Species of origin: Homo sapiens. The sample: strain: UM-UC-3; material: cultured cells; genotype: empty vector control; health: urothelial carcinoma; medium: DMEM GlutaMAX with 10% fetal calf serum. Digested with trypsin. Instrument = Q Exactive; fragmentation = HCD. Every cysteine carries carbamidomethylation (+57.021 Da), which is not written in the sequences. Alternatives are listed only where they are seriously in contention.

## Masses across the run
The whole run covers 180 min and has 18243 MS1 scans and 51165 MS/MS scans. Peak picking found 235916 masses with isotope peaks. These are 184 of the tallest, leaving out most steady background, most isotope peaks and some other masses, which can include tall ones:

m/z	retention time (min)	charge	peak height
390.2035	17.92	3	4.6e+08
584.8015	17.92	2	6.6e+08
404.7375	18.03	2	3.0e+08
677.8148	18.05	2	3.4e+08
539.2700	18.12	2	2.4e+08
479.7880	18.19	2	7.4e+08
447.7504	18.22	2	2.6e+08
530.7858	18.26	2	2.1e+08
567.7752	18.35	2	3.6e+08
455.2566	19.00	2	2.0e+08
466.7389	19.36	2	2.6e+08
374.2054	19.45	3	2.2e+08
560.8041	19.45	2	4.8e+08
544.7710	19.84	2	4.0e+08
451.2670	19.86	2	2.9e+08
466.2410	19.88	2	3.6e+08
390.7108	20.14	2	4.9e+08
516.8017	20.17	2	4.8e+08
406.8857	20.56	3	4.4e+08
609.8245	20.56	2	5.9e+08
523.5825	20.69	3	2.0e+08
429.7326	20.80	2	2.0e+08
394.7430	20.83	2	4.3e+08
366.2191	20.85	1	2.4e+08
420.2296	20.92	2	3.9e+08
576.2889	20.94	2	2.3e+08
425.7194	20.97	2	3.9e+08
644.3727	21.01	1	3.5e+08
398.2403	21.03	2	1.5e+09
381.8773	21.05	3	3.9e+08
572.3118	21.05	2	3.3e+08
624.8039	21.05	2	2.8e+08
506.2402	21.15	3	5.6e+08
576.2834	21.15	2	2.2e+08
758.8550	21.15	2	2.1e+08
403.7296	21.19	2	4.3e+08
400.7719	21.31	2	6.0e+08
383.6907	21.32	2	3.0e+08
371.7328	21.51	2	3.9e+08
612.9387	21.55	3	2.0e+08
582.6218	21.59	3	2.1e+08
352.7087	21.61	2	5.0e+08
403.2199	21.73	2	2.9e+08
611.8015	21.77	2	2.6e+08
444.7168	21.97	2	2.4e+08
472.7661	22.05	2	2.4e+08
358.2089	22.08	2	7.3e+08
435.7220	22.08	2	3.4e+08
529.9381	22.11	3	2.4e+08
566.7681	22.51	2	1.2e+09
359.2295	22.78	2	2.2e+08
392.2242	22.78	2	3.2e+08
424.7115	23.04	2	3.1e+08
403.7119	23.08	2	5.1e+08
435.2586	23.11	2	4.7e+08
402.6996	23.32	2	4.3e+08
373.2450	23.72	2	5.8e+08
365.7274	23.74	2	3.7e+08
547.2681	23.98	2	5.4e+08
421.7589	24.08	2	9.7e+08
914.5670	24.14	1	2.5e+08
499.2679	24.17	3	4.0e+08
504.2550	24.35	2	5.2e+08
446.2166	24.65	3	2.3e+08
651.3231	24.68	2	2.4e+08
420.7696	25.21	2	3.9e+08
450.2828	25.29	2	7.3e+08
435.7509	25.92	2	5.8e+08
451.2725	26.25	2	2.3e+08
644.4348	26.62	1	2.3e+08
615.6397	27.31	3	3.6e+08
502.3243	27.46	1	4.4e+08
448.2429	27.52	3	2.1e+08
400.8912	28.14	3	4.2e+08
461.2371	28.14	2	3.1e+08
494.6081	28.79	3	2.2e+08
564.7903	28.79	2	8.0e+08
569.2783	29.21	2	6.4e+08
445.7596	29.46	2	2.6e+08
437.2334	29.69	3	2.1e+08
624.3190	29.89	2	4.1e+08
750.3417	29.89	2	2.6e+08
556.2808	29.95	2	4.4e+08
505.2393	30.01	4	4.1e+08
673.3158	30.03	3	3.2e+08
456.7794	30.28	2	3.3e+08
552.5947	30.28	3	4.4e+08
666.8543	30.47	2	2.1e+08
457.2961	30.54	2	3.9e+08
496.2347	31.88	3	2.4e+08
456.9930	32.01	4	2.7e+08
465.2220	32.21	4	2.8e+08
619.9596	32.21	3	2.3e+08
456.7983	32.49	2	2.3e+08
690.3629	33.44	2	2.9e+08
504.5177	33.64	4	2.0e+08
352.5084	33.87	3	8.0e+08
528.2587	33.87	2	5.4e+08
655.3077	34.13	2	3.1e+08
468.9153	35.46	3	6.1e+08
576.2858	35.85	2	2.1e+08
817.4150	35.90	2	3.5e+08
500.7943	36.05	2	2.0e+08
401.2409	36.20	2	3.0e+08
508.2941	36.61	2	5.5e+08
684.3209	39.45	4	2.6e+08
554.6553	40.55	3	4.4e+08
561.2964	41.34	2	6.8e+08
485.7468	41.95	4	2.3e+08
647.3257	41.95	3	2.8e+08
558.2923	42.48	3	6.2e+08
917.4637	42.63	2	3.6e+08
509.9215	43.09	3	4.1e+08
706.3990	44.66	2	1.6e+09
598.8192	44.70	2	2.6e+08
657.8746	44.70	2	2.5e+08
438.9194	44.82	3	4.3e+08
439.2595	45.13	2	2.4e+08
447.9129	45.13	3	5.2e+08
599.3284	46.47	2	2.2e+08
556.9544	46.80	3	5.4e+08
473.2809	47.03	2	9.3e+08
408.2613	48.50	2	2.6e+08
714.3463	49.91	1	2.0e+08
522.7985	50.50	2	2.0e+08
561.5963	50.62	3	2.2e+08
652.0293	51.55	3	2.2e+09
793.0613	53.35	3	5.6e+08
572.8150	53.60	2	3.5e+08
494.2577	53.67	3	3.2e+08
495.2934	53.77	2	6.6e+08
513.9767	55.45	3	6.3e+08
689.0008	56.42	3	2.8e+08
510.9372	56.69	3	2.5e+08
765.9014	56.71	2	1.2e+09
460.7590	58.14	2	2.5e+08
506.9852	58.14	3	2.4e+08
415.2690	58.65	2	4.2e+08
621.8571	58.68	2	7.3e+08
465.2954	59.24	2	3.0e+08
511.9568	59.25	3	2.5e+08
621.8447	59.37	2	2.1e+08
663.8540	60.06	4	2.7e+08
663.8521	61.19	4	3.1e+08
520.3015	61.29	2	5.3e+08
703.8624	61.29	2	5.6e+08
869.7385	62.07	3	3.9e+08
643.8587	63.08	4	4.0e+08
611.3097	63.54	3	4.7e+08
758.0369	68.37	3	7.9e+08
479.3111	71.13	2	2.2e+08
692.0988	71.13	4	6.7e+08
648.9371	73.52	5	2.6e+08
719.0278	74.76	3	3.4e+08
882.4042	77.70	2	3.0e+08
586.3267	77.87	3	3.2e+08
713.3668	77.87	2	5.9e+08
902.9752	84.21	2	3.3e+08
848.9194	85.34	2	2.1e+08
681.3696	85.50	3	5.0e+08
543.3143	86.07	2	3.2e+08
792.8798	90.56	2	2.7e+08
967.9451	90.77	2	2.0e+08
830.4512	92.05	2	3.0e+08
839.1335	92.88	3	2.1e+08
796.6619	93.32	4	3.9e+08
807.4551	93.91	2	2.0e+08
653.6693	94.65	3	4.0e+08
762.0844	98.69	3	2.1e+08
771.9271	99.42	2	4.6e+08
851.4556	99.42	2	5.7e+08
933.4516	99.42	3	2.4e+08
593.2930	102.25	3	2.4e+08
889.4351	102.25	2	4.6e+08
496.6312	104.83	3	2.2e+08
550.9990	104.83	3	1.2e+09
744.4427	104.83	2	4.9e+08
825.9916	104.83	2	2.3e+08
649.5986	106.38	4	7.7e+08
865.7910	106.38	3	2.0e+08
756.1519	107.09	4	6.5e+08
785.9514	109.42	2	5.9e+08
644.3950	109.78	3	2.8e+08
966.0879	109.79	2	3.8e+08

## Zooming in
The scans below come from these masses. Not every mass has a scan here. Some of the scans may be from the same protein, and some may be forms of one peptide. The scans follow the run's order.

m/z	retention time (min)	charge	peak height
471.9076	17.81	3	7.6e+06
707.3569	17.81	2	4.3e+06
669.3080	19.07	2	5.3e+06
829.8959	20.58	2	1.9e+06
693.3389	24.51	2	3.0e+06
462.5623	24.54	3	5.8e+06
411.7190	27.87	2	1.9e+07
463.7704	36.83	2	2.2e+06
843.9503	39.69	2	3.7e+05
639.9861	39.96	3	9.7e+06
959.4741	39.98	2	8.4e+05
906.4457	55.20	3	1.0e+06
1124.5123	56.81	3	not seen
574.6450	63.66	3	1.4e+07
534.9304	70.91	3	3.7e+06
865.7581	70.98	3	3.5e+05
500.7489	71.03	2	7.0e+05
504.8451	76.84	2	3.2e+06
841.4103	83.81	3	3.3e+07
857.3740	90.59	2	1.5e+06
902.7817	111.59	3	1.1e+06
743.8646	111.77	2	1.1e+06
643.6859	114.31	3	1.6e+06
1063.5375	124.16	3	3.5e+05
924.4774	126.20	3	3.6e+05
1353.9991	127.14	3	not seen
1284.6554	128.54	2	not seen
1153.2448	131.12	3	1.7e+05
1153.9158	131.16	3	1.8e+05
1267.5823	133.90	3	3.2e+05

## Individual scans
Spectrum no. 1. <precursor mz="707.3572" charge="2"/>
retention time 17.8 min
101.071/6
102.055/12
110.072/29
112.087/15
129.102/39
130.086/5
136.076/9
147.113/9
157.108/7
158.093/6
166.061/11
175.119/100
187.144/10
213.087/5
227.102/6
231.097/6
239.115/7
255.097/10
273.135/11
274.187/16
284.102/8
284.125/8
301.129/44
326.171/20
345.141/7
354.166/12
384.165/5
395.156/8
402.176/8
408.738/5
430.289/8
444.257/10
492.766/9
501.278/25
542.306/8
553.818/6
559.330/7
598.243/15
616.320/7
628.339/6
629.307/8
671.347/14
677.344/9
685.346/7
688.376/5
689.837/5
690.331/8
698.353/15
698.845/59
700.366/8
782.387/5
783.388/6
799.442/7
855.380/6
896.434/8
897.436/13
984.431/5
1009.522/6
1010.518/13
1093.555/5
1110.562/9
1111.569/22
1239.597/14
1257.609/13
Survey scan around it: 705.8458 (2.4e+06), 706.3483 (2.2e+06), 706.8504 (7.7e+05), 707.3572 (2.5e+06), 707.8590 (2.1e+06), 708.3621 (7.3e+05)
Peptide call: (pyro)-QATENAKEEVRR
Conf.: 0.99
Interpreted peaks: {"y(1)": 175.119, "y(3)": 430.289, "y(4)": 559.330, "y(5)": 688.376, "y(6)^2": 408.738, "y(7)^2": 444.257, "y(8)^2": 501.278, "y(10)^2": 616.320, "b(3)": 284.125, "b(6)": 598.243, "b(8)": 855.380, "b(9)": 984.431, "b(11)": 1239.597, "y(1)-H2O": 157.108, "y(1)-NH3": 158.093, "y(4)-NH3": 542.306, "y(5)-NH3": 671.347, "y(6)-NH3": 799.442, "y(8)-NH3^2": 492.766, "b(4)-H2O": 395.156, "p-H2O^2": 698.353, "p-NH3^2": 698.845, "internal TE-H2O": 213.087, "internal TE": 231.097, "internal TEN": 345.141, "imm Q": 101.071, "imm E": 102.055, "imm R-NH3": 112.087}
Probably co-isolated: YHTINGHNAEVR (2+, m/z 705.85): y(2) 274.187, b(2) 301.129, b(3) 402.176, b(5) 629.307, y(7) 782.387, y(8) 896.434, y(9) 1009.522, y(10) 1110.562

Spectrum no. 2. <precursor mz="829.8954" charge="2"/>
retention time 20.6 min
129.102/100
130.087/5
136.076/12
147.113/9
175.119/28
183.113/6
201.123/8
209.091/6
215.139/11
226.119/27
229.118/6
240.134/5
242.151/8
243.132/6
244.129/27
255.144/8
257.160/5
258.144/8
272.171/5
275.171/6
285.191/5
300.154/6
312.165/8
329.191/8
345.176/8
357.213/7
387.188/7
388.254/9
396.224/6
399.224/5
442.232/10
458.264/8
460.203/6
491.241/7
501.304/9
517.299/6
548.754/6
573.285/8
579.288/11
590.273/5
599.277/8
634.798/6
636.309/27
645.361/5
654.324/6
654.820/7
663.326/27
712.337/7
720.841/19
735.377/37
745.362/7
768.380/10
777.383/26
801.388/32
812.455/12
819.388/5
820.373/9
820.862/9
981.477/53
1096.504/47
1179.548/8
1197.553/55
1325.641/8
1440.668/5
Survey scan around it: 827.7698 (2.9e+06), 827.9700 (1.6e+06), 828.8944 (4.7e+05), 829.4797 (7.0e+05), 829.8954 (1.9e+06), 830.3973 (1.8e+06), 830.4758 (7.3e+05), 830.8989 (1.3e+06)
Peptide call: no reliable match

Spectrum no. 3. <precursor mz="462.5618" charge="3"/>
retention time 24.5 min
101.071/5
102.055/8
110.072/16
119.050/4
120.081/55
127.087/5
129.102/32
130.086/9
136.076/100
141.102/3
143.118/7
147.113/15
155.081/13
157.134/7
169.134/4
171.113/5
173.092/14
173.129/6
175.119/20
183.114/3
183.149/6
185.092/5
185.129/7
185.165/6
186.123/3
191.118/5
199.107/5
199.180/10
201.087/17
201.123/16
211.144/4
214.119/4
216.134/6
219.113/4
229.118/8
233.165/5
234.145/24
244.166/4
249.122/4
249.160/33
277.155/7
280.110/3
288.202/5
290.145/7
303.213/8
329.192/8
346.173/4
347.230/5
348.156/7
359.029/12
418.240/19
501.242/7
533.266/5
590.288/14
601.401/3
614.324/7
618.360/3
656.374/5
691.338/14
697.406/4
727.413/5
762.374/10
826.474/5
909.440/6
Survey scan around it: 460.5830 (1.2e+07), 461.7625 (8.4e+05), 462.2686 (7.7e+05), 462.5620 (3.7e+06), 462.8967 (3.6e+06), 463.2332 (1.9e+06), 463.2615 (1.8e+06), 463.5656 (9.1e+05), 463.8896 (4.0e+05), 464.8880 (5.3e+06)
Peptide call: YLAEFATGN(deam)DRK
Conf.: 0.99
Interpreted peaks: {"y(1)": 147.113, "y(2)": 303.213, "y(3)": 418.240, "y(4)": 533.266, "y(5)": 590.288, "y(6)": 691.338, "y(6)^2": 346.173, "y(7)": 762.374, "y(8)": 909.440, "b(2)": 277.155, "y(1)-H2O": 129.102, "y(1)-NH3": 130.086, "a(2)": 249.160, "internal AT-H2O": 155.081, "internal LA-CO": 157.134, "internal AT": 173.092, "internal LA": 185.129, "internal FA-CO": 191.118, "internal AE": 201.087, "internal FA": 219.113, "internal AEF": 348.156, "imm E": 102.055, "imm F": 120.081, "imm Y": 136.076}

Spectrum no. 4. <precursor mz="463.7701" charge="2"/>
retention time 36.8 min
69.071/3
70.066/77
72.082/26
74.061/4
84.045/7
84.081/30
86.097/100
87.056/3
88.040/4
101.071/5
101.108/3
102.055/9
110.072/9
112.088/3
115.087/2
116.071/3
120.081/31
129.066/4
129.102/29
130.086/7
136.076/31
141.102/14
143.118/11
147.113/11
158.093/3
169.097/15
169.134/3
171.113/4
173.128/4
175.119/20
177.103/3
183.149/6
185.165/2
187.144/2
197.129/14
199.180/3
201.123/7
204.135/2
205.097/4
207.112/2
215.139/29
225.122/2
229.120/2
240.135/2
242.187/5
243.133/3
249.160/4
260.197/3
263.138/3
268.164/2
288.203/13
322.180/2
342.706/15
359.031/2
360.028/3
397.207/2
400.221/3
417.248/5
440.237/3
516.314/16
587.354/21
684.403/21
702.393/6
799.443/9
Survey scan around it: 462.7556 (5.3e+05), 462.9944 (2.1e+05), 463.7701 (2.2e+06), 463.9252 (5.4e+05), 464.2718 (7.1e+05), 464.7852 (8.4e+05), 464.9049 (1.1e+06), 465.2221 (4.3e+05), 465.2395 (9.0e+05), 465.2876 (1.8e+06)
Peptide call: ELPAVELR
Conf.: 0.99
Interpreted peaks: {"y(1)": 175.119, "y(2)": 288.203, "y(3)": 417.248, "y(4)": 516.314, "y(5)": 587.354, "y(6)": 684.403, "y(6)^2": 342.706, "b(2)": 243.133, "y(1)-NH3": 158.093, "y(3)-NH3": 400.221, "b(2)-H2O": 225.122, "b(3)-H2O": 322.180, "a(1)": 102.055, "a(2)": 215.139, "internal PA-CO": 141.102, "internal AV-CO": 143.118, "internal PA": 169.097, "internal AV": 171.113, "internal VE-CO": 201.123, "internal VE": 229.120, "internal PAV": 268.164, "internal PAVE": 397.207, "imm P": 70.066, "imm V": 72.082, "imm E-H2O": 84.045, "imm L/I": 86.097, "imm R-NH3": 112.088}

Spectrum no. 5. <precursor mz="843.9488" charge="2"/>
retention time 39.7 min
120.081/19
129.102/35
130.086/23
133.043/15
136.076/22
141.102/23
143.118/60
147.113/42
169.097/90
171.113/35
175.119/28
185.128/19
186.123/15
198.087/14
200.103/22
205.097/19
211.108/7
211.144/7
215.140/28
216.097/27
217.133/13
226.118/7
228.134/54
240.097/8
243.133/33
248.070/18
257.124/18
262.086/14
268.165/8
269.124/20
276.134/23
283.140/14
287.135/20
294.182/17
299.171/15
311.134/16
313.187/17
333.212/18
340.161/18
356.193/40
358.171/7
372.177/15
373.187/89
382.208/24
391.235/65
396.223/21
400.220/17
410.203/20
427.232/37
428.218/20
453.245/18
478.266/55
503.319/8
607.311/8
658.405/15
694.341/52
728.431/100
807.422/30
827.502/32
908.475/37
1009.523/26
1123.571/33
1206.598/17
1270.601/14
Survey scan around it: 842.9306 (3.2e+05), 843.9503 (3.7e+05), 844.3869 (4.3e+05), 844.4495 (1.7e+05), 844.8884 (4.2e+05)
Peptide call: IEESSSQVVPQGISVK
Conf.: 0.90
Interpreted peaks: {"y(1)": 147.113, "y(3)": 333.212, "y(5)": 503.319, "y(7)": 728.431, "y(8)": 827.502, "b(2)": 243.133, "b(3)": 372.177, "y(1)-H2O": 129.102, "y(1)-NH3": 130.086, "a(2)": 215.140}
Probably co-isolated: GISCM(ox)NTTLSESPFK (2+, m/z 844.39): b(2) 171.113, y(2) 294.182, y(3) 391.235, y(4) 478.266, y(5) 607.311, y(6) 694.341, y(7) 807.422, y(8) 908.475, y(9) 1009.523, y(11) 1270.601

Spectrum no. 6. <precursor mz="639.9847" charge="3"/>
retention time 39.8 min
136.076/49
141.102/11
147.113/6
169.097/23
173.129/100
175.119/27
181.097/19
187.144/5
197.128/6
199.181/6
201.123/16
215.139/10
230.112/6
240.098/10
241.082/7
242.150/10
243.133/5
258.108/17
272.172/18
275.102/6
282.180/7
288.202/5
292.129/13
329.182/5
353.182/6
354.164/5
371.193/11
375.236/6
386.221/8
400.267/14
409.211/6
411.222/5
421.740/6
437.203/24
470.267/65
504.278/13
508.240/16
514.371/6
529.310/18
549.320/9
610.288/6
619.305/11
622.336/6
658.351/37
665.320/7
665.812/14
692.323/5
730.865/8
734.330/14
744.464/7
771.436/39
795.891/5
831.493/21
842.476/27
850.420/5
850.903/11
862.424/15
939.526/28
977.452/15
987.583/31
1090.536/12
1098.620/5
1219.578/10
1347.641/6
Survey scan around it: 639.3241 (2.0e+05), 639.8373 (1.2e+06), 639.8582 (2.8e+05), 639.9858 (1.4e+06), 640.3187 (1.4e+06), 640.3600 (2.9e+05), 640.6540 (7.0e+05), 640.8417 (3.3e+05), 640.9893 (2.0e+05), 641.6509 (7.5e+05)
Peptide call: SIQEIQELDKDDESLR
Conf.: 0.99
Interpreted peaks: {"y(1)": 175.119, "y(2)": 288.202, "y(3)": 375.236, "y(4)": 504.278, "y(5)": 619.305, "y(6)": 734.330, "y(7)": 862.424, "y(8)": 977.452, "y(9)": 1090.536, "y(10)": 1219.578, "y(10)^2": 610.288, "y(11)": 1347.641, "y(12)^2": 730.865, "b(2)": 201.123, "b(3)": 329.182, "y(11)-H2O^2": 665.320, "y(11)-NH3^2": 665.812, "y(14)-NH3^2": 850.903, "a(2)": 173.129, "internal IQE-H2O": 353.182, "internal IQE": 371.193}

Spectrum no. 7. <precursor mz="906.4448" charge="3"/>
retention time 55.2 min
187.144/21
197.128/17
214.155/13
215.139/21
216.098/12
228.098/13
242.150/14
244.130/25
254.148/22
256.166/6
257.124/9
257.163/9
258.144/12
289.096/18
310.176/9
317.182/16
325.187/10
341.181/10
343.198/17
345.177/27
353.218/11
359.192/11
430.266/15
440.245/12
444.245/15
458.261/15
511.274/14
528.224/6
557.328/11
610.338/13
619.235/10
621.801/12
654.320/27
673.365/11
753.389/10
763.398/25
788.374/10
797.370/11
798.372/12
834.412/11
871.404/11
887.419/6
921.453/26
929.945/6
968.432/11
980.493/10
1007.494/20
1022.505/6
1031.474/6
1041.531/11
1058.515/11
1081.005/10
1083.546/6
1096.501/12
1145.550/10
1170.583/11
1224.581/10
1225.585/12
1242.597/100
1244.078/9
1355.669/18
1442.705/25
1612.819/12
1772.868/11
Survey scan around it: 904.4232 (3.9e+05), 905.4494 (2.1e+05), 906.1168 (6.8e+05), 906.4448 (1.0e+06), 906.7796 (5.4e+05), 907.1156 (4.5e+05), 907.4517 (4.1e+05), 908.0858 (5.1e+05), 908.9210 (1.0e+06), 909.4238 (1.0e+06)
Peptide call: ITSGVVVCQ(deam)CGLSIPSHSSELTEQK
Conf.: 0.90
Interpreted peaks: {"y(7)": 834.412, "y(8)": 921.453, "y(9)": 1058.515, "y(10)": 1145.550, "y(11)": 1242.597, "y(11)^2": 621.801, "y(12)": 1355.669, "y(13)": 1442.705, "y(15)": 1612.819, "y(16)": 1772.868, "y(18)^2": 1031.474, "y(19)^2": 1081.005, "b(2)": 215.139, "b(4)": 359.192, "b(5)": 458.261, "b(6)": 557.328, "y(2)-H2O": 257.163, "y(2)-NH3": 258.144, "y(4)-H2O^2": 244.130, "y(11)-H2O": 1224.581, "y(11)-NH3": 1225.585, "b(2)-H2O": 197.128, "b(4)-H2O": 341.181, "b(5)-H2O": 440.245, "a(2)": 187.144, "a(5)": 430.266, "internal GVV": 256.166, "internal SGVV": 343.198, "internal TSGV": 345.177}

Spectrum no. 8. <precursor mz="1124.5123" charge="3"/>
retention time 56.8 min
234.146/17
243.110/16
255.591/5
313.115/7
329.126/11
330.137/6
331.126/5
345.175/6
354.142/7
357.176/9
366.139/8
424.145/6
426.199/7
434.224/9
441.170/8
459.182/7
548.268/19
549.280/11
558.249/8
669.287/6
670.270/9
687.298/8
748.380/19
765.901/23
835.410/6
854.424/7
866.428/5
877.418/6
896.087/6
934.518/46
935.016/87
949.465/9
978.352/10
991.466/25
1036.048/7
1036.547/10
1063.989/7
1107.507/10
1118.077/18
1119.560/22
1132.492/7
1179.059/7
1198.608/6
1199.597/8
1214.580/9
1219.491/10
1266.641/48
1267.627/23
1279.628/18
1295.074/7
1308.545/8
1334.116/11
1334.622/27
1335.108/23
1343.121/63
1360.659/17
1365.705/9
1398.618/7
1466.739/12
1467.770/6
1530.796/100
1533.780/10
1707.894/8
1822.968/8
Peptide call: VEQNSEPCAGSSSESDLQTVFKNESLNAESK
Conf.: 0.99
Interpreted peaks: {"y(2)": 234.146, "y(4)": 434.224, "y(5)": 548.268, "y(7)": 748.380, "y(8)": 877.418, "y(9)": 991.466, "y(10)": 1119.560, "y(11)": 1266.641, "y(12)": 1365.705, "y(13)": 1466.739, "y(15)": 1707.894, "y(22)^2": 1179.059, "y(23)^2": 1214.580, "y(25)^2": 1343.121, "b(3)": 357.176, "b(5)": 558.249, "b(6)": 687.298, "y(3)-H2O": 345.175, "y(25)-H2O^2": 1334.116, "y(25)-NH3^2": 1334.622, "y(26)-H2O^2": 1398.618, "b(6)-H2O": 669.287, "b(6)-NH3": 670.270, "internal NSE-H2O": 313.115, "internal PCA": 329.126, "internal NSE": 331.126, "internal EQNS": 459.182}

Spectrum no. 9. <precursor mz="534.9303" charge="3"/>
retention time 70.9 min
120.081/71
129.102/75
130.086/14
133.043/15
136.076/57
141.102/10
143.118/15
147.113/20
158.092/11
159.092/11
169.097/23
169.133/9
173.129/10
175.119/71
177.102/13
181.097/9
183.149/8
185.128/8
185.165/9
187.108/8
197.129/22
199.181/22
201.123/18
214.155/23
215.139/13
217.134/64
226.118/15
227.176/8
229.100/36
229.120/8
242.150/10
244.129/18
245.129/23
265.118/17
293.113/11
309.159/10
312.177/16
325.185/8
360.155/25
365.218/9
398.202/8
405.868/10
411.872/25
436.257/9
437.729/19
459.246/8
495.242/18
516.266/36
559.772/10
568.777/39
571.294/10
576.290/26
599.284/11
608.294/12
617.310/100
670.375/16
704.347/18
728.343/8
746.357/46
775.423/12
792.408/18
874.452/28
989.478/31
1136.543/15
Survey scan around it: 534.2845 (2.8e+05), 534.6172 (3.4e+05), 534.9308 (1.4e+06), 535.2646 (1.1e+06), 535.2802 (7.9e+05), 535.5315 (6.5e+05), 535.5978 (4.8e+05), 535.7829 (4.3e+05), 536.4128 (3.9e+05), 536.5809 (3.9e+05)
Peptide call: unassigned

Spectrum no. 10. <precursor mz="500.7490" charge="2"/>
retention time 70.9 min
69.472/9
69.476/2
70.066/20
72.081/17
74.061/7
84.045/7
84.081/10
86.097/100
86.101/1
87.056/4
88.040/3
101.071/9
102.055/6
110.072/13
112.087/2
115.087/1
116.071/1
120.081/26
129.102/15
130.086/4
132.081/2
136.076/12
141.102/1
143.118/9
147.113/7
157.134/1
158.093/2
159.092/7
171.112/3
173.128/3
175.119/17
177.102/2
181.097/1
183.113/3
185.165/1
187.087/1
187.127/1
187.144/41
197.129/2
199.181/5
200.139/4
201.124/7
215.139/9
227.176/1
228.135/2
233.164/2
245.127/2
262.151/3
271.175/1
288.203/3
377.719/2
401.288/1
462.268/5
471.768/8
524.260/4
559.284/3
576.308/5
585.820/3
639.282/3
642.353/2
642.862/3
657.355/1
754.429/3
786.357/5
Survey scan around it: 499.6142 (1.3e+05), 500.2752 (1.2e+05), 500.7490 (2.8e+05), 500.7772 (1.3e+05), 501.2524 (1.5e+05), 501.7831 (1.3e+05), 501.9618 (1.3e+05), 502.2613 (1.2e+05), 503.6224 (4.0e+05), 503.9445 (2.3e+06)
Peptide call: TLFDWYR
Conf.: 0.95
Interpreted peaks: {"y(1)": 175.119, "y(3)": 524.260, "y(4)": 639.282, "y(5)": 786.357, "b(2)": 215.139, "y(1)-NH3": 158.093, "b(2)-H2O": 197.129, "a(1)": 74.061, "a(2)": 187.144, "imm L/I": 86.097, "imm D": 88.040, "imm R-NH3": 112.087, "imm F": 120.081, "imm Y": 136.076, "imm W": 159.092}

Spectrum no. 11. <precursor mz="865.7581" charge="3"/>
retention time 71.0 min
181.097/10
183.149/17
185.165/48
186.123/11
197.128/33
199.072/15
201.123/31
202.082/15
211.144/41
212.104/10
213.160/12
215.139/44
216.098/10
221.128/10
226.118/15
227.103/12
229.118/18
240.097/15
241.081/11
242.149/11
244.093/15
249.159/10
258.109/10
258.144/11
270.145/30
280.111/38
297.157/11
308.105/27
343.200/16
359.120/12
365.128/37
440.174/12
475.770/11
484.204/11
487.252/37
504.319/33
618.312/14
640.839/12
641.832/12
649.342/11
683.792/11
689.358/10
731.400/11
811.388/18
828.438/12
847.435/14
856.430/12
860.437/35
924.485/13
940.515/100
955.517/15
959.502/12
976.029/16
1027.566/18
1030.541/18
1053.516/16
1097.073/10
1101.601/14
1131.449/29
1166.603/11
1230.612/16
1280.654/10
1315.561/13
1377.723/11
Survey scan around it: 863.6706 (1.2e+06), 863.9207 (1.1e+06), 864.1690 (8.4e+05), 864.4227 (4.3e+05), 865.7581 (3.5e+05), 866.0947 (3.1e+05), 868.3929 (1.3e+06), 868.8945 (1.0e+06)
Peptide call: IYCQNHDEAIALLEIYEKDEK as its M+1 isotope
Conf.: 0.80
Close rivals: something unlisted (confidence 0.20)
Interpreted peaks: {"y(6)": 811.388, "y(7)": 924.485, "y(8)": 1053.516, "y(9)": 1166.603, "b(9)": 1131.449, "b(11)": 1315.561, "y(2)-H2O": 258.144, "a(2)": 249.159}

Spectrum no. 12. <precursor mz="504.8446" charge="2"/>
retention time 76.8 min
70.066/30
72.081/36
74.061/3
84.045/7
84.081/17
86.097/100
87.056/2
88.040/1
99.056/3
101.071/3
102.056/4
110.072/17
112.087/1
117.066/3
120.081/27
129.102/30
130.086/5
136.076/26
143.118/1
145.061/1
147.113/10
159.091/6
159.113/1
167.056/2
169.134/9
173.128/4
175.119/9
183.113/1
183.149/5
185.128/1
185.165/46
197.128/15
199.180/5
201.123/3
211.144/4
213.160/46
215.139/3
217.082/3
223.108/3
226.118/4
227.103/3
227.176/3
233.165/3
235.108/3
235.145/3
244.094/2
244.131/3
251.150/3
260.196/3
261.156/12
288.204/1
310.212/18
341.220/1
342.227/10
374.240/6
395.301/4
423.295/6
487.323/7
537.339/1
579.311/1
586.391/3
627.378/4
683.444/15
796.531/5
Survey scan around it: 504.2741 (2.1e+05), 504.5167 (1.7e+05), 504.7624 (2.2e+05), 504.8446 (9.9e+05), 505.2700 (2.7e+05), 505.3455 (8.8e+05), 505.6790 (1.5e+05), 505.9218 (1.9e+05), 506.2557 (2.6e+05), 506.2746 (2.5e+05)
Peptide call: VLLPVLLNK
Conf.: 0.99
Interpreted peaks: {"y(1)": 147.113, "y(2)": 261.156, "y(3)": 374.240, "y(4)": 487.323, "y(5)": 586.391, "y(6)": 683.444, "y(6)^2": 342.227, "y(7)": 796.531, "b(2)": 213.160, "b(4)": 423.295, "y(1)-H2O": 129.102, "y(1)-NH3": 130.086, "y(2)-NH3": 244.131, "a(2)": 185.165, "a(4)": 395.301, "internal PV-CO": 169.134, "internal LP-CO": 183.149, "internal PV": 197.128, "internal LL-CO": 199.180, "internal LP": 211.144, "internal LL": 227.176, "internal LPV": 310.212, "internal LLN": 341.220, "internal PVLLN": 537.339, "imm P": 70.066, "imm V": 72.081, "imm K-NH3": 84.081, "imm L/I": 86.097, "imm N": 87.056}

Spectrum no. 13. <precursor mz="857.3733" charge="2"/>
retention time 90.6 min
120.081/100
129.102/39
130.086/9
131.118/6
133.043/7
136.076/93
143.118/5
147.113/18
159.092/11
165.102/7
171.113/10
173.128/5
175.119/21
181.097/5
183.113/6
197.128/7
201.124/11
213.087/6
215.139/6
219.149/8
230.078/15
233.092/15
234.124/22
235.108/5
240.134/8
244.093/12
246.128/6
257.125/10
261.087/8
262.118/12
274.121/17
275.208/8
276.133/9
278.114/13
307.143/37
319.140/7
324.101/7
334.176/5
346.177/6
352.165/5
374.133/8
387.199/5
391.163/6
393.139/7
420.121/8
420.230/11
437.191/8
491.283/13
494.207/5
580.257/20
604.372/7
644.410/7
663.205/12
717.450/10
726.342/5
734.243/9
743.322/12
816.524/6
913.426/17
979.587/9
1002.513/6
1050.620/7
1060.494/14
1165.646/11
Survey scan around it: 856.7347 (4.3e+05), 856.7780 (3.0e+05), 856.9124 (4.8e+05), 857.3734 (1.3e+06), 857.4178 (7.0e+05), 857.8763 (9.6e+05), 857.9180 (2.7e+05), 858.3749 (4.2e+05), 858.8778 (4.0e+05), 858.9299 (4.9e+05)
Peptide call: YNDNFFGLYCICK
Conf.: 0.99
Interpreted peaks: {"y(1)": 147.113, "y(2)": 307.143, "y(3)": 420.230, "y(4)": 580.257, "y(5)": 743.322, "y(7)": 913.426, "y(8)": 1060.494, "b(2)": 278.114, "b(3)": 393.139, "y(1)-H2O": 129.102, "y(1)-NH3": 130.086, "b(2)-NH3": 261.087, "internal GL-CO": 143.118, "internal GL": 171.113, "internal ND": 230.078, "internal NF-CO": 234.124, "internal CI-CO": 246.128, "internal NF": 262.118, "internal CI": 274.121, "internal YC": 324.101, "internal GLY": 334.176, "internal FFG": 352.165, "internal GLYC": 494.207, "imm F": 120.081, "imm C(cam)": 133.043, "imm Y": 136.076}

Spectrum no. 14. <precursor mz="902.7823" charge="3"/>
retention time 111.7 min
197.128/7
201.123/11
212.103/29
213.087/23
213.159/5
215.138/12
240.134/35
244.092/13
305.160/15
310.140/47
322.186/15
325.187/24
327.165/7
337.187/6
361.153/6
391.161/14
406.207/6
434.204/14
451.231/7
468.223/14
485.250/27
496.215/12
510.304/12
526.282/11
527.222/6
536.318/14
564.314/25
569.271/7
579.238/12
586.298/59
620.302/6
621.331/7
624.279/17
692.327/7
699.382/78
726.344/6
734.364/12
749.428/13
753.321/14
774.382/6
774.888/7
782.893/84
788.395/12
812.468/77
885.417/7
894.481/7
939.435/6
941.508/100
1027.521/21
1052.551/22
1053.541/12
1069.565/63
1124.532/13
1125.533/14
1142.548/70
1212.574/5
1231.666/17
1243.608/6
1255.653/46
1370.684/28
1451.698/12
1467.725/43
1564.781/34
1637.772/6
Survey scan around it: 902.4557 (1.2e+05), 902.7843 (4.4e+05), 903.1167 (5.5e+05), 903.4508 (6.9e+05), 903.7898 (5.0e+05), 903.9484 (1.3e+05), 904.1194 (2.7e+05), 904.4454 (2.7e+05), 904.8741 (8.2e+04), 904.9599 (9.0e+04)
Peptide call: (pyro)-QKPNLGKYDDPPDWQEILTYFR
Conf.: 0.99
Interpreted peaks: {"y(2)": 322.186, "y(3)": 485.250, "y(4)": 586.298, "y(5)": 699.382, "y(6)": 812.468, "y(7)": 941.508, "y(8)": 1069.565, "y(9)": 1255.653, "y(10)": 1370.684, "y(11)": 1467.725, "y(11)^2": 734.364, "y(12)": 1564.781, "y(12)^2": 782.893, "b(2)": 240.134, "b(3)": 337.187, "b(4)": 451.231, "b(5)": 564.314, "b(6)": 621.331, "b(7)": 749.428, "b(9)": 1027.521, "b(10)": 1142.548, "b(11)^2": 620.302, "b(13)^2": 726.344, "b(14)": 1637.772, "y(2)-NH3": 305.160, "y(3)-NH3": 468.223, "y(4)-NH3": 569.271, "y(8)-NH3": 1052.551, "y(8)-H2O^2": 526.282, "y(12)-NH3^2": 774.382, "b(4)-NH3": 434.204, "b(8)-H2O": 894.481, "b(10)-H2O": 1124.532, "b(10)-NH3": 1125.533, "a(5)": 536.318, "internal LT-H2O": 197.128, "internal PN": 212.103, "internal DP": 213.087, "internal LT": 215.138, "internal DPP": 310.140, "internal PNL": 325.187, "internal PNLGK": 510.304, "internal PDWQ": 527.222, "internal PPDWQ": 624.279, "internal PPDWQE": 753.321, "y(12)-NH3^2 isotope": 774.888}

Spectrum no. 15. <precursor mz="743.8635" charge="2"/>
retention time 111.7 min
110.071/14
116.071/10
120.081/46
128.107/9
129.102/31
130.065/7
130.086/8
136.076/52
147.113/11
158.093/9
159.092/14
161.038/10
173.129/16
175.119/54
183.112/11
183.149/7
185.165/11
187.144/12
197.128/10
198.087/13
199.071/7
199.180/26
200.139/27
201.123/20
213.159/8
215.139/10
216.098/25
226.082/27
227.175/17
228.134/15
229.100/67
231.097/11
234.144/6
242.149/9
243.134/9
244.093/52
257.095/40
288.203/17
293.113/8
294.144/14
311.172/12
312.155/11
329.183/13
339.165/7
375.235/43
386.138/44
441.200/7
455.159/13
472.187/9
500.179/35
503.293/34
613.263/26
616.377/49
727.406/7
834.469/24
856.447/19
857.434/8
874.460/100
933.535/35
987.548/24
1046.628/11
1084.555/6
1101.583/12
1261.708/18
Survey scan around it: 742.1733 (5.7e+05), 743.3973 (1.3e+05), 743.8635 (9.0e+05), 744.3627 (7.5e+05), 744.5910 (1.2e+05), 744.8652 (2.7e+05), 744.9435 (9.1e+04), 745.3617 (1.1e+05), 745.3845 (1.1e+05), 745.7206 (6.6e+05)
Peptide call: unassigned

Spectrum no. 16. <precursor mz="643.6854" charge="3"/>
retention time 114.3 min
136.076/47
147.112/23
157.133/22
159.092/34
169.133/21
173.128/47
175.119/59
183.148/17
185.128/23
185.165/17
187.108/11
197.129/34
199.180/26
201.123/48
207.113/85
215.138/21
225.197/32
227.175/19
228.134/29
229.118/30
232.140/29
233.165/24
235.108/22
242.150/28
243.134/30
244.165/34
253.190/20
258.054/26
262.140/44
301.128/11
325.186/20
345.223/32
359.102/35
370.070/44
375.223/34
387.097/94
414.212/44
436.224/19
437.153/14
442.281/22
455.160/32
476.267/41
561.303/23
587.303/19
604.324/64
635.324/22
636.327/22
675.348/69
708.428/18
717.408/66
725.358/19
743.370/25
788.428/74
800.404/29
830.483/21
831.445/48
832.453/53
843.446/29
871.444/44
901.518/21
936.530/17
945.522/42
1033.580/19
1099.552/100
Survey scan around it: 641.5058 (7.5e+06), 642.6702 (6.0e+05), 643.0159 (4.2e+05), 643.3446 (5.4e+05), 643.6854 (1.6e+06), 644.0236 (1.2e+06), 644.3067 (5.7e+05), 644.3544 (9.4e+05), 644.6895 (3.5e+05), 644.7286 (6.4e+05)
Peptide call: GRWTELGALDILQMLGR
Conf.: 0.99
Interpreted peaks: {"y(1)": 175.119, "y(2)": 232.140, "y(3)": 345.223, "y(4)": 476.267, "y(5)": 604.324, "y(6)": 717.408, "y(7)": 830.483, "y(8)": 945.522, "b(7)": 800.404, "b(8)": 871.444, "b(8)^2": 436.224, "b(10)": 1099.552, "y(5)-NH3": 587.303, "a(8)": 843.446, "internal LGA": 242.150, "imm W": 159.092}

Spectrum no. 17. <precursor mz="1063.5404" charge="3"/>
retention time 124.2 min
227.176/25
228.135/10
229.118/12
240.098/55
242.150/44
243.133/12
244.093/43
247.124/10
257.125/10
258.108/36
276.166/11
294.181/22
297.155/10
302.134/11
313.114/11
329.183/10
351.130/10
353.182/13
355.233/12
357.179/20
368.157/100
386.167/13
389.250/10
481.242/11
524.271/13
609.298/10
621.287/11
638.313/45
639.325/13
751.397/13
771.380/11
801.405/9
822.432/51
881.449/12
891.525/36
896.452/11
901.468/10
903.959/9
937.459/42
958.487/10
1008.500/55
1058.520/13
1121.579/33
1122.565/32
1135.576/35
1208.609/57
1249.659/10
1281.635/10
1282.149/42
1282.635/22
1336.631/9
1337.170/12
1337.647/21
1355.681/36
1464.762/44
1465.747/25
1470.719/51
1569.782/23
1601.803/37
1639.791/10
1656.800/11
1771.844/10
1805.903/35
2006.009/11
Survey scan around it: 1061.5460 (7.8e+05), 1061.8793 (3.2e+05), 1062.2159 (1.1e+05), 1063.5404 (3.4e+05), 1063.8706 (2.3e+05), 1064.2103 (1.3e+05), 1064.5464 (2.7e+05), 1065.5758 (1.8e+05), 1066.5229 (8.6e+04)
Peptide call: EQQLQSTLQQAQGFHSEIEDFLLELTR
Conf.: 0.90
Interpreted peaks: {"y(2)": 276.166, "y(3)": 389.250, "y(7)": 891.525, "y(12)": 1464.762, "y(13)": 1601.803, "y(13)^2": 801.405, "y(15)": 1805.903, "y(22)^2": 1281.635, "b(2)": 258.108, "b(3)": 386.167, "y(16)-H2O^2": 958.487, "y(18)-NH3^2": 1058.520, "y(19)-NH3^2": 1122.565, "y(23)-NH3^2": 1337.170, "b(2)-H2O": 240.098, "b(3)-H2O": 368.157, "b(4)-H2O": 481.242, "b(5)-H2O": 609.298, "b(14)-H2O": 1569.782, "internal AQG": 257.125, "internal LQS": 329.183}

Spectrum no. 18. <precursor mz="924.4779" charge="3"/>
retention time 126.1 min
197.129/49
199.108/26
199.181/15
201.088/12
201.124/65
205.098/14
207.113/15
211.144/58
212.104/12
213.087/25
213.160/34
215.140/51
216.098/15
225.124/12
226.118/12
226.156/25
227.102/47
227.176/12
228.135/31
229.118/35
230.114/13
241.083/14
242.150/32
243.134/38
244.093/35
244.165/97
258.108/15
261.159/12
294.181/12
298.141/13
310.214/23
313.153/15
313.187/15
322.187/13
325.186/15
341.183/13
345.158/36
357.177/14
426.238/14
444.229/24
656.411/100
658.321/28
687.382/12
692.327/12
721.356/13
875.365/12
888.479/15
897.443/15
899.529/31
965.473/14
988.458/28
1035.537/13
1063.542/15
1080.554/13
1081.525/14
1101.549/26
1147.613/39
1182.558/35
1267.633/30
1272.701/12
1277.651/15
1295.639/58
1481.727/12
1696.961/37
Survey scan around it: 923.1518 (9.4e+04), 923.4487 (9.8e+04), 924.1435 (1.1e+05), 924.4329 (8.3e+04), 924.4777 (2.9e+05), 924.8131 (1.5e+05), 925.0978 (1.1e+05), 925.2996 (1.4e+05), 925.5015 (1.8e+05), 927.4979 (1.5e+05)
Peptide call: ELDQWRDPAALWNEFLVMNVVPK as its M+1 isotope
Conf.: 0.80
Close rivals: something unlisted (confidence 0.20)
Interpreted peaks: {"y(2)": 244.165, "y(6)": 687.382, "y(8)": 899.529, "b(2)": 243.134, "b(10)": 1182.558, "b(11)": 1295.639, "b(12)": 1481.727, "y(2)-H2O": 226.156, "b(2)-H2O": 225.124, "b(11)-H2O": 1277.651, "a(2)": 215.140, "internal NVV": 313.187, "internal VMN": 345.158, "internal LDQ": 357.177, "internal VMNV": 444.229}

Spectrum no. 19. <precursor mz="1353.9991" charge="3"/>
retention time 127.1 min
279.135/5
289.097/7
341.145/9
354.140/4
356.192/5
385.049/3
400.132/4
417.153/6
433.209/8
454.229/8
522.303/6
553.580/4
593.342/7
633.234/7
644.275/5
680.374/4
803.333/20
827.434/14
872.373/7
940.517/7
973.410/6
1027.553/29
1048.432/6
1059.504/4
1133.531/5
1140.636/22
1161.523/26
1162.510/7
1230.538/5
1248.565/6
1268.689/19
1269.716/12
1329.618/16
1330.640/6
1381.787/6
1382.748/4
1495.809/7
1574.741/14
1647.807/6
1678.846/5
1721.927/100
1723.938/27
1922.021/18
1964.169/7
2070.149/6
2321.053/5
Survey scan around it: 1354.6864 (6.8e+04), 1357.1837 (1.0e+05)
Peptide call: DHTYSQASTGLSVGGICQQFSLPENIQLSLFSASFLR as its M+1 isotope
Conf.: 0.55
Close rivals: DHTYSQASTGLSVGGICQ(deam)QFSLPENIQLSLFSASFLR (confidence 0.25); DHTYSQASTGLSVGGICQQ(deam)FSLPENIQLSLFSASFLR (confidence 0.20)
Interpreted peaks under the best match: {"y(4)": 522.303, "y(5)": 593.342, "y(6)": 680.374, "y(7)": 827.434, "y(8)": 940.517, "y(9)": 1027.553, "y(10)": 1140.636, "y(11)": 1268.689, "y(12)": 1381.787, "y(13)": 1495.809, "y(15)": 1721.927, "y(17)": 1922.021, "b(3)": 354.140, "b(7)": 803.333, "b(10)": 1048.432, "b(11)": 1161.523, "b(12)": 1248.565, "b(16)": 1574.741, "b(9)-H2O": 973.410, "b(12)-H2O": 1230.538, "b(13)-H2O": 1329.618, "b(22)-NH3": 2321.053, "internal CQ": 289.097, "internal PEN": 341.145, "internal NIQ": 356.192, "internal CQQ": 417.153, "internal LPEN": 454.229}

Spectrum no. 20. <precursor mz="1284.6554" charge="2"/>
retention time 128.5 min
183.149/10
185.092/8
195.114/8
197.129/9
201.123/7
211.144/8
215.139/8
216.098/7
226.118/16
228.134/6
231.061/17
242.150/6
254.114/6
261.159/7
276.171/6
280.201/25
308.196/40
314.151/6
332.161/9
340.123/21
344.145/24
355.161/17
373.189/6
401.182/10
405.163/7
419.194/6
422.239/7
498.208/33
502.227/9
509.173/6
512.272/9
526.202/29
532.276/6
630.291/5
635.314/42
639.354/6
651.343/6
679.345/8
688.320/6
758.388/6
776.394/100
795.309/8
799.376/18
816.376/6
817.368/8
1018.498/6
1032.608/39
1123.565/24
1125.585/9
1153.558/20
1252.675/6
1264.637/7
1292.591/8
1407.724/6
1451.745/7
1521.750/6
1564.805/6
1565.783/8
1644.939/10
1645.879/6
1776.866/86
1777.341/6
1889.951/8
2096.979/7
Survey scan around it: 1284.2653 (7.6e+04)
Peptide call: FPSSFLLPDNWQLQFIPSEFR
Conf.: 0.90
Interpreted peaks: {"y(5)": 635.314, "y(12)": 1564.805, "y(14)": 1776.866, "y(15)": 1889.951, "b(3)": 332.161, "b(4)": 419.194, "b(6)": 679.345, "b(3)-H2O": 314.151, "b(4)-H2O": 401.182, "internal PSSFL": 532.276}

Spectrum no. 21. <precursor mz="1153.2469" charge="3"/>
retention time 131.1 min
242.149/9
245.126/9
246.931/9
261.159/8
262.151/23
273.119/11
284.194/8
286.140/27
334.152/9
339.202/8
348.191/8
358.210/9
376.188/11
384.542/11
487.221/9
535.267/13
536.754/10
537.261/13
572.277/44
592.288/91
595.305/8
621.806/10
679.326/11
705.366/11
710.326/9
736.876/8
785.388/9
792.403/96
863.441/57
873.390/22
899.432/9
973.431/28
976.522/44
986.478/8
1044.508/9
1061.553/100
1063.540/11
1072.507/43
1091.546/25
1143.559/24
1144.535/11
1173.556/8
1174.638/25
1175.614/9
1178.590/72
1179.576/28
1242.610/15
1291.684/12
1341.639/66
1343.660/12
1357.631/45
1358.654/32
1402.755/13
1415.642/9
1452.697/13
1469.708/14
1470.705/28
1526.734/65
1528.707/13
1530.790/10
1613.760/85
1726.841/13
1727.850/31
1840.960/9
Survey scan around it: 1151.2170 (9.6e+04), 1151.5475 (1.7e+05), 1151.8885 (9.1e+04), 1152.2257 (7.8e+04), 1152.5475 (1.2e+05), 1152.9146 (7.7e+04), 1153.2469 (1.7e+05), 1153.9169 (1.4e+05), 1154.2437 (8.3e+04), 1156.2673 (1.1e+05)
Peptide call: LALDCSGQQVAVDLFLLSGQYSDLASLGCISR as its M+1 isotope
Conf.: 0.99
Interpreted peaks: {"y(2)": 262.151, "y(4)": 535.267, "y(5)": 592.288, "y(6)": 705.366, "y(7)": 792.403, "y(8)": 863.441, "y(9)": 976.522, "y(10)": 1091.546, "y(11)": 1178.590, "y(12)": 1341.639, "y(13)": 1469.708, "y(14)": 1526.734, "y(15)": 1613.760, "y(16)": 1726.841, "b(9)": 973.431, "b(10)": 1072.507, "b(11)": 1143.559, "b(12)": 1242.610, "b(13)": 1357.631, "b(14)": 1470.705, "y(2)-NH3": 245.126, "y(3)-NH3": 358.210, "b(14)-H2O": 1452.697, "a(10)": 1044.508, "internal LF": 261.159, "internal SGQ": 273.119, "internal AVD": 286.140, "internal DLF": 376.188, "y(16) isotope": 1727.850}

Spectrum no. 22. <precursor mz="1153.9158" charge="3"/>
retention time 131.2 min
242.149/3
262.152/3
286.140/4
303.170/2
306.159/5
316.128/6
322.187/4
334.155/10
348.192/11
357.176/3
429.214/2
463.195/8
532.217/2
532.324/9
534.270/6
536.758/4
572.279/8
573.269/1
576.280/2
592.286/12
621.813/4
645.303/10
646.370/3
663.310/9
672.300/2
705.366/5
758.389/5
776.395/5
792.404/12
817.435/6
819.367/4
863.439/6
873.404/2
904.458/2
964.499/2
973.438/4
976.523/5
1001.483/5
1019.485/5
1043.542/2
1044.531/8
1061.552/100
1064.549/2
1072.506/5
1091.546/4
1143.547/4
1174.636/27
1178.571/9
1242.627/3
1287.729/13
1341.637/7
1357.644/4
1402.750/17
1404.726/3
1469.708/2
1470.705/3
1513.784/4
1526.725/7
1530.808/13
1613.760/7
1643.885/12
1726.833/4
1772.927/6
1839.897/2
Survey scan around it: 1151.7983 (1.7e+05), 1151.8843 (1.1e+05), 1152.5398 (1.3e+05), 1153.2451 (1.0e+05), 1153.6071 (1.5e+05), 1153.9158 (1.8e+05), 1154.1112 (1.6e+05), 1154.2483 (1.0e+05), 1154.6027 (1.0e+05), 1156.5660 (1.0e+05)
Peptide call: LALDCSGQQVAVDLFLLSGQYSDLASLGCISR as its M+3 isotope
Conf.: 0.99
Interpreted peaks: {"y(2)": 262.152, "y(5)": 592.286, "y(6)": 705.366, "y(7)": 792.404, "y(8)": 863.439, "y(9)": 976.523, "y(10)": 1091.546, "y(11)": 1178.571, "y(12)": 1341.637, "y(13)": 1469.708, "y(14)": 1526.725, "y(15)": 1613.760, "y(16)": 1726.833, "y(17)": 1839.897, "b(5)": 573.269, "b(9)": 973.438, "b(10)": 1072.506, "b(11)": 1143.547, "b(12)": 1242.627, "b(13)": 1357.644, "b(14)": 1470.705, "internal AVD": 286.140}

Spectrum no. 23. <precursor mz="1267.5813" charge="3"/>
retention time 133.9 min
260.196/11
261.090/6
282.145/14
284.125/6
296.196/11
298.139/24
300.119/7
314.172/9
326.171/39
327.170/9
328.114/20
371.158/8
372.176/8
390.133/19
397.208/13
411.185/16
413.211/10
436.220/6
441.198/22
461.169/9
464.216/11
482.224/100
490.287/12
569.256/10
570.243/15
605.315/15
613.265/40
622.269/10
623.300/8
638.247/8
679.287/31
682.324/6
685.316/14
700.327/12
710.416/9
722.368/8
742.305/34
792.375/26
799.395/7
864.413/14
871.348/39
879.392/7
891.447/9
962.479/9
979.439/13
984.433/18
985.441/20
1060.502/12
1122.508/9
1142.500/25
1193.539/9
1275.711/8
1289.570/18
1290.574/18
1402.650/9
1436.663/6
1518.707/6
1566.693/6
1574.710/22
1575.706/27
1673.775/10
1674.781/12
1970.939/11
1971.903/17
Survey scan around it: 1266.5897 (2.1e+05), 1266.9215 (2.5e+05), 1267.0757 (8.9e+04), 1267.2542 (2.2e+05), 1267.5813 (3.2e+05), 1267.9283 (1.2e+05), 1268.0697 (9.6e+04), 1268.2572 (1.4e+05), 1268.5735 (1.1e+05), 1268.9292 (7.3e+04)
Peptide call: (pyro)-QSELEPVVSLVDVLEEDEELENEACAVLGGSDSEK
Conf.: 0.90
Interpreted peaks: {"y(6)": 622.269, "y(7)": 679.287, "y(8)": 792.375, "y(9)": 891.447, "y(10)": 962.479, "y(11)": 1122.508, "y(12)": 1193.539, "b(3)": 328.114, "b(4)": 441.198, "b(5)": 570.243, "a(3)": 300.119}

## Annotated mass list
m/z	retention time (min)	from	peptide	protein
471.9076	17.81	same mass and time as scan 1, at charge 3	(pyro)-QATENAKEEVRR	EEF1G
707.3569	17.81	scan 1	(pyro)-QATENAKEEVRR	EEF1G
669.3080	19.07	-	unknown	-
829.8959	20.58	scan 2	unknown	-
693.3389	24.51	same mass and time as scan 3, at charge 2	YLAEFATGN(deam)DRK	YWHAE
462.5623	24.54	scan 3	YLAEFATGN(deam)DRK	YWHAE
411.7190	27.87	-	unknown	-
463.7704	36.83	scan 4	ELPAVELR	USP3
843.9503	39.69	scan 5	IEESSSQVVPQGISVK	MACF1
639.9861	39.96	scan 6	SIQEIQELDKDDESLR	ARHGDIA
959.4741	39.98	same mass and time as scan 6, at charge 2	SIQEIQELDKDDESLR	ARHGDIA
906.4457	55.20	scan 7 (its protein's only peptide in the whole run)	ITSGVVVCQ(deam)CGLSIPSHSSELTEQK	RPAIN (rests on one peptide)
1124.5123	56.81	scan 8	VEQNSEPCAGSSSESDLQTVFKNESLNAESK	UBR7
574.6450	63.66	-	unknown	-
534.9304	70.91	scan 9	unknown	-
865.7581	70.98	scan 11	IYCQNHDEAIALLEIYEKDEK as its M+1 isotope (uncertain)	DNMBP, if the peptide is right
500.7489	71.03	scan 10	TLFDWYR	FRYL
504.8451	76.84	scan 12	VLLPVLLNK	STXBP3
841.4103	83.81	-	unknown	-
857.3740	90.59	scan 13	YNDNFFGLYCICK	UBR7
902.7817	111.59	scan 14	(pyro)-QKPNLGKYDDPPDWQEILTYFR	ABCE1
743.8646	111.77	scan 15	unknown	-
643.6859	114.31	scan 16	GRWTELGALDILQMLGR	SNRNP200
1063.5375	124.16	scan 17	EQQLQSTLQQAQGFHSEIEDFLLELTR	MACF1
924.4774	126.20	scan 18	ELDQWRDPAALWNEFLVMNVVPK as its M+1 isotope (uncertain)	SACS, if the peptide is right
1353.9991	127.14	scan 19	DHTYSQASTGLSVGGICQQFSLPENIQLSLFSASFLR as its M+1 isotope (uncertain)	FOXRED1
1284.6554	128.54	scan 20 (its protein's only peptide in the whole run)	FPSSFLLPDNWQLQFIPSEFR	ALG9 (rests on one peptide)
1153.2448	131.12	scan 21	LALDCSGQQVAVDLFLLSGQYSDLASLGCISR as its M+1 isotope	SEC24A
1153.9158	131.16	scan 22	LALDCSGQQVAVDLFLLSGQYSDLASLGCISR as its M+3 isotope	SEC24A
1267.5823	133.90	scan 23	(pyro)-QSELEPVVSLVDVLEEDEELENEACAVLGGSDSEK	UBR7

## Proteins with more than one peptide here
- Scans 5 and 17: 2 peptides of Microtubule-actin cross-linking factor 1, isoforms 1/2/3/4/5 (MACF1, Q9UPN3). These scans cover residues 3046-3061 and 6324-6350 of its 7388 residues.
- Scans 8, 13 and 23: 3 peptides of Putative E3 ubiquitin-protein ligase UBR7 (UBR7, Q8N806). These scans cover residues 11-45, 126-138 and 253-283 of its 425 residues.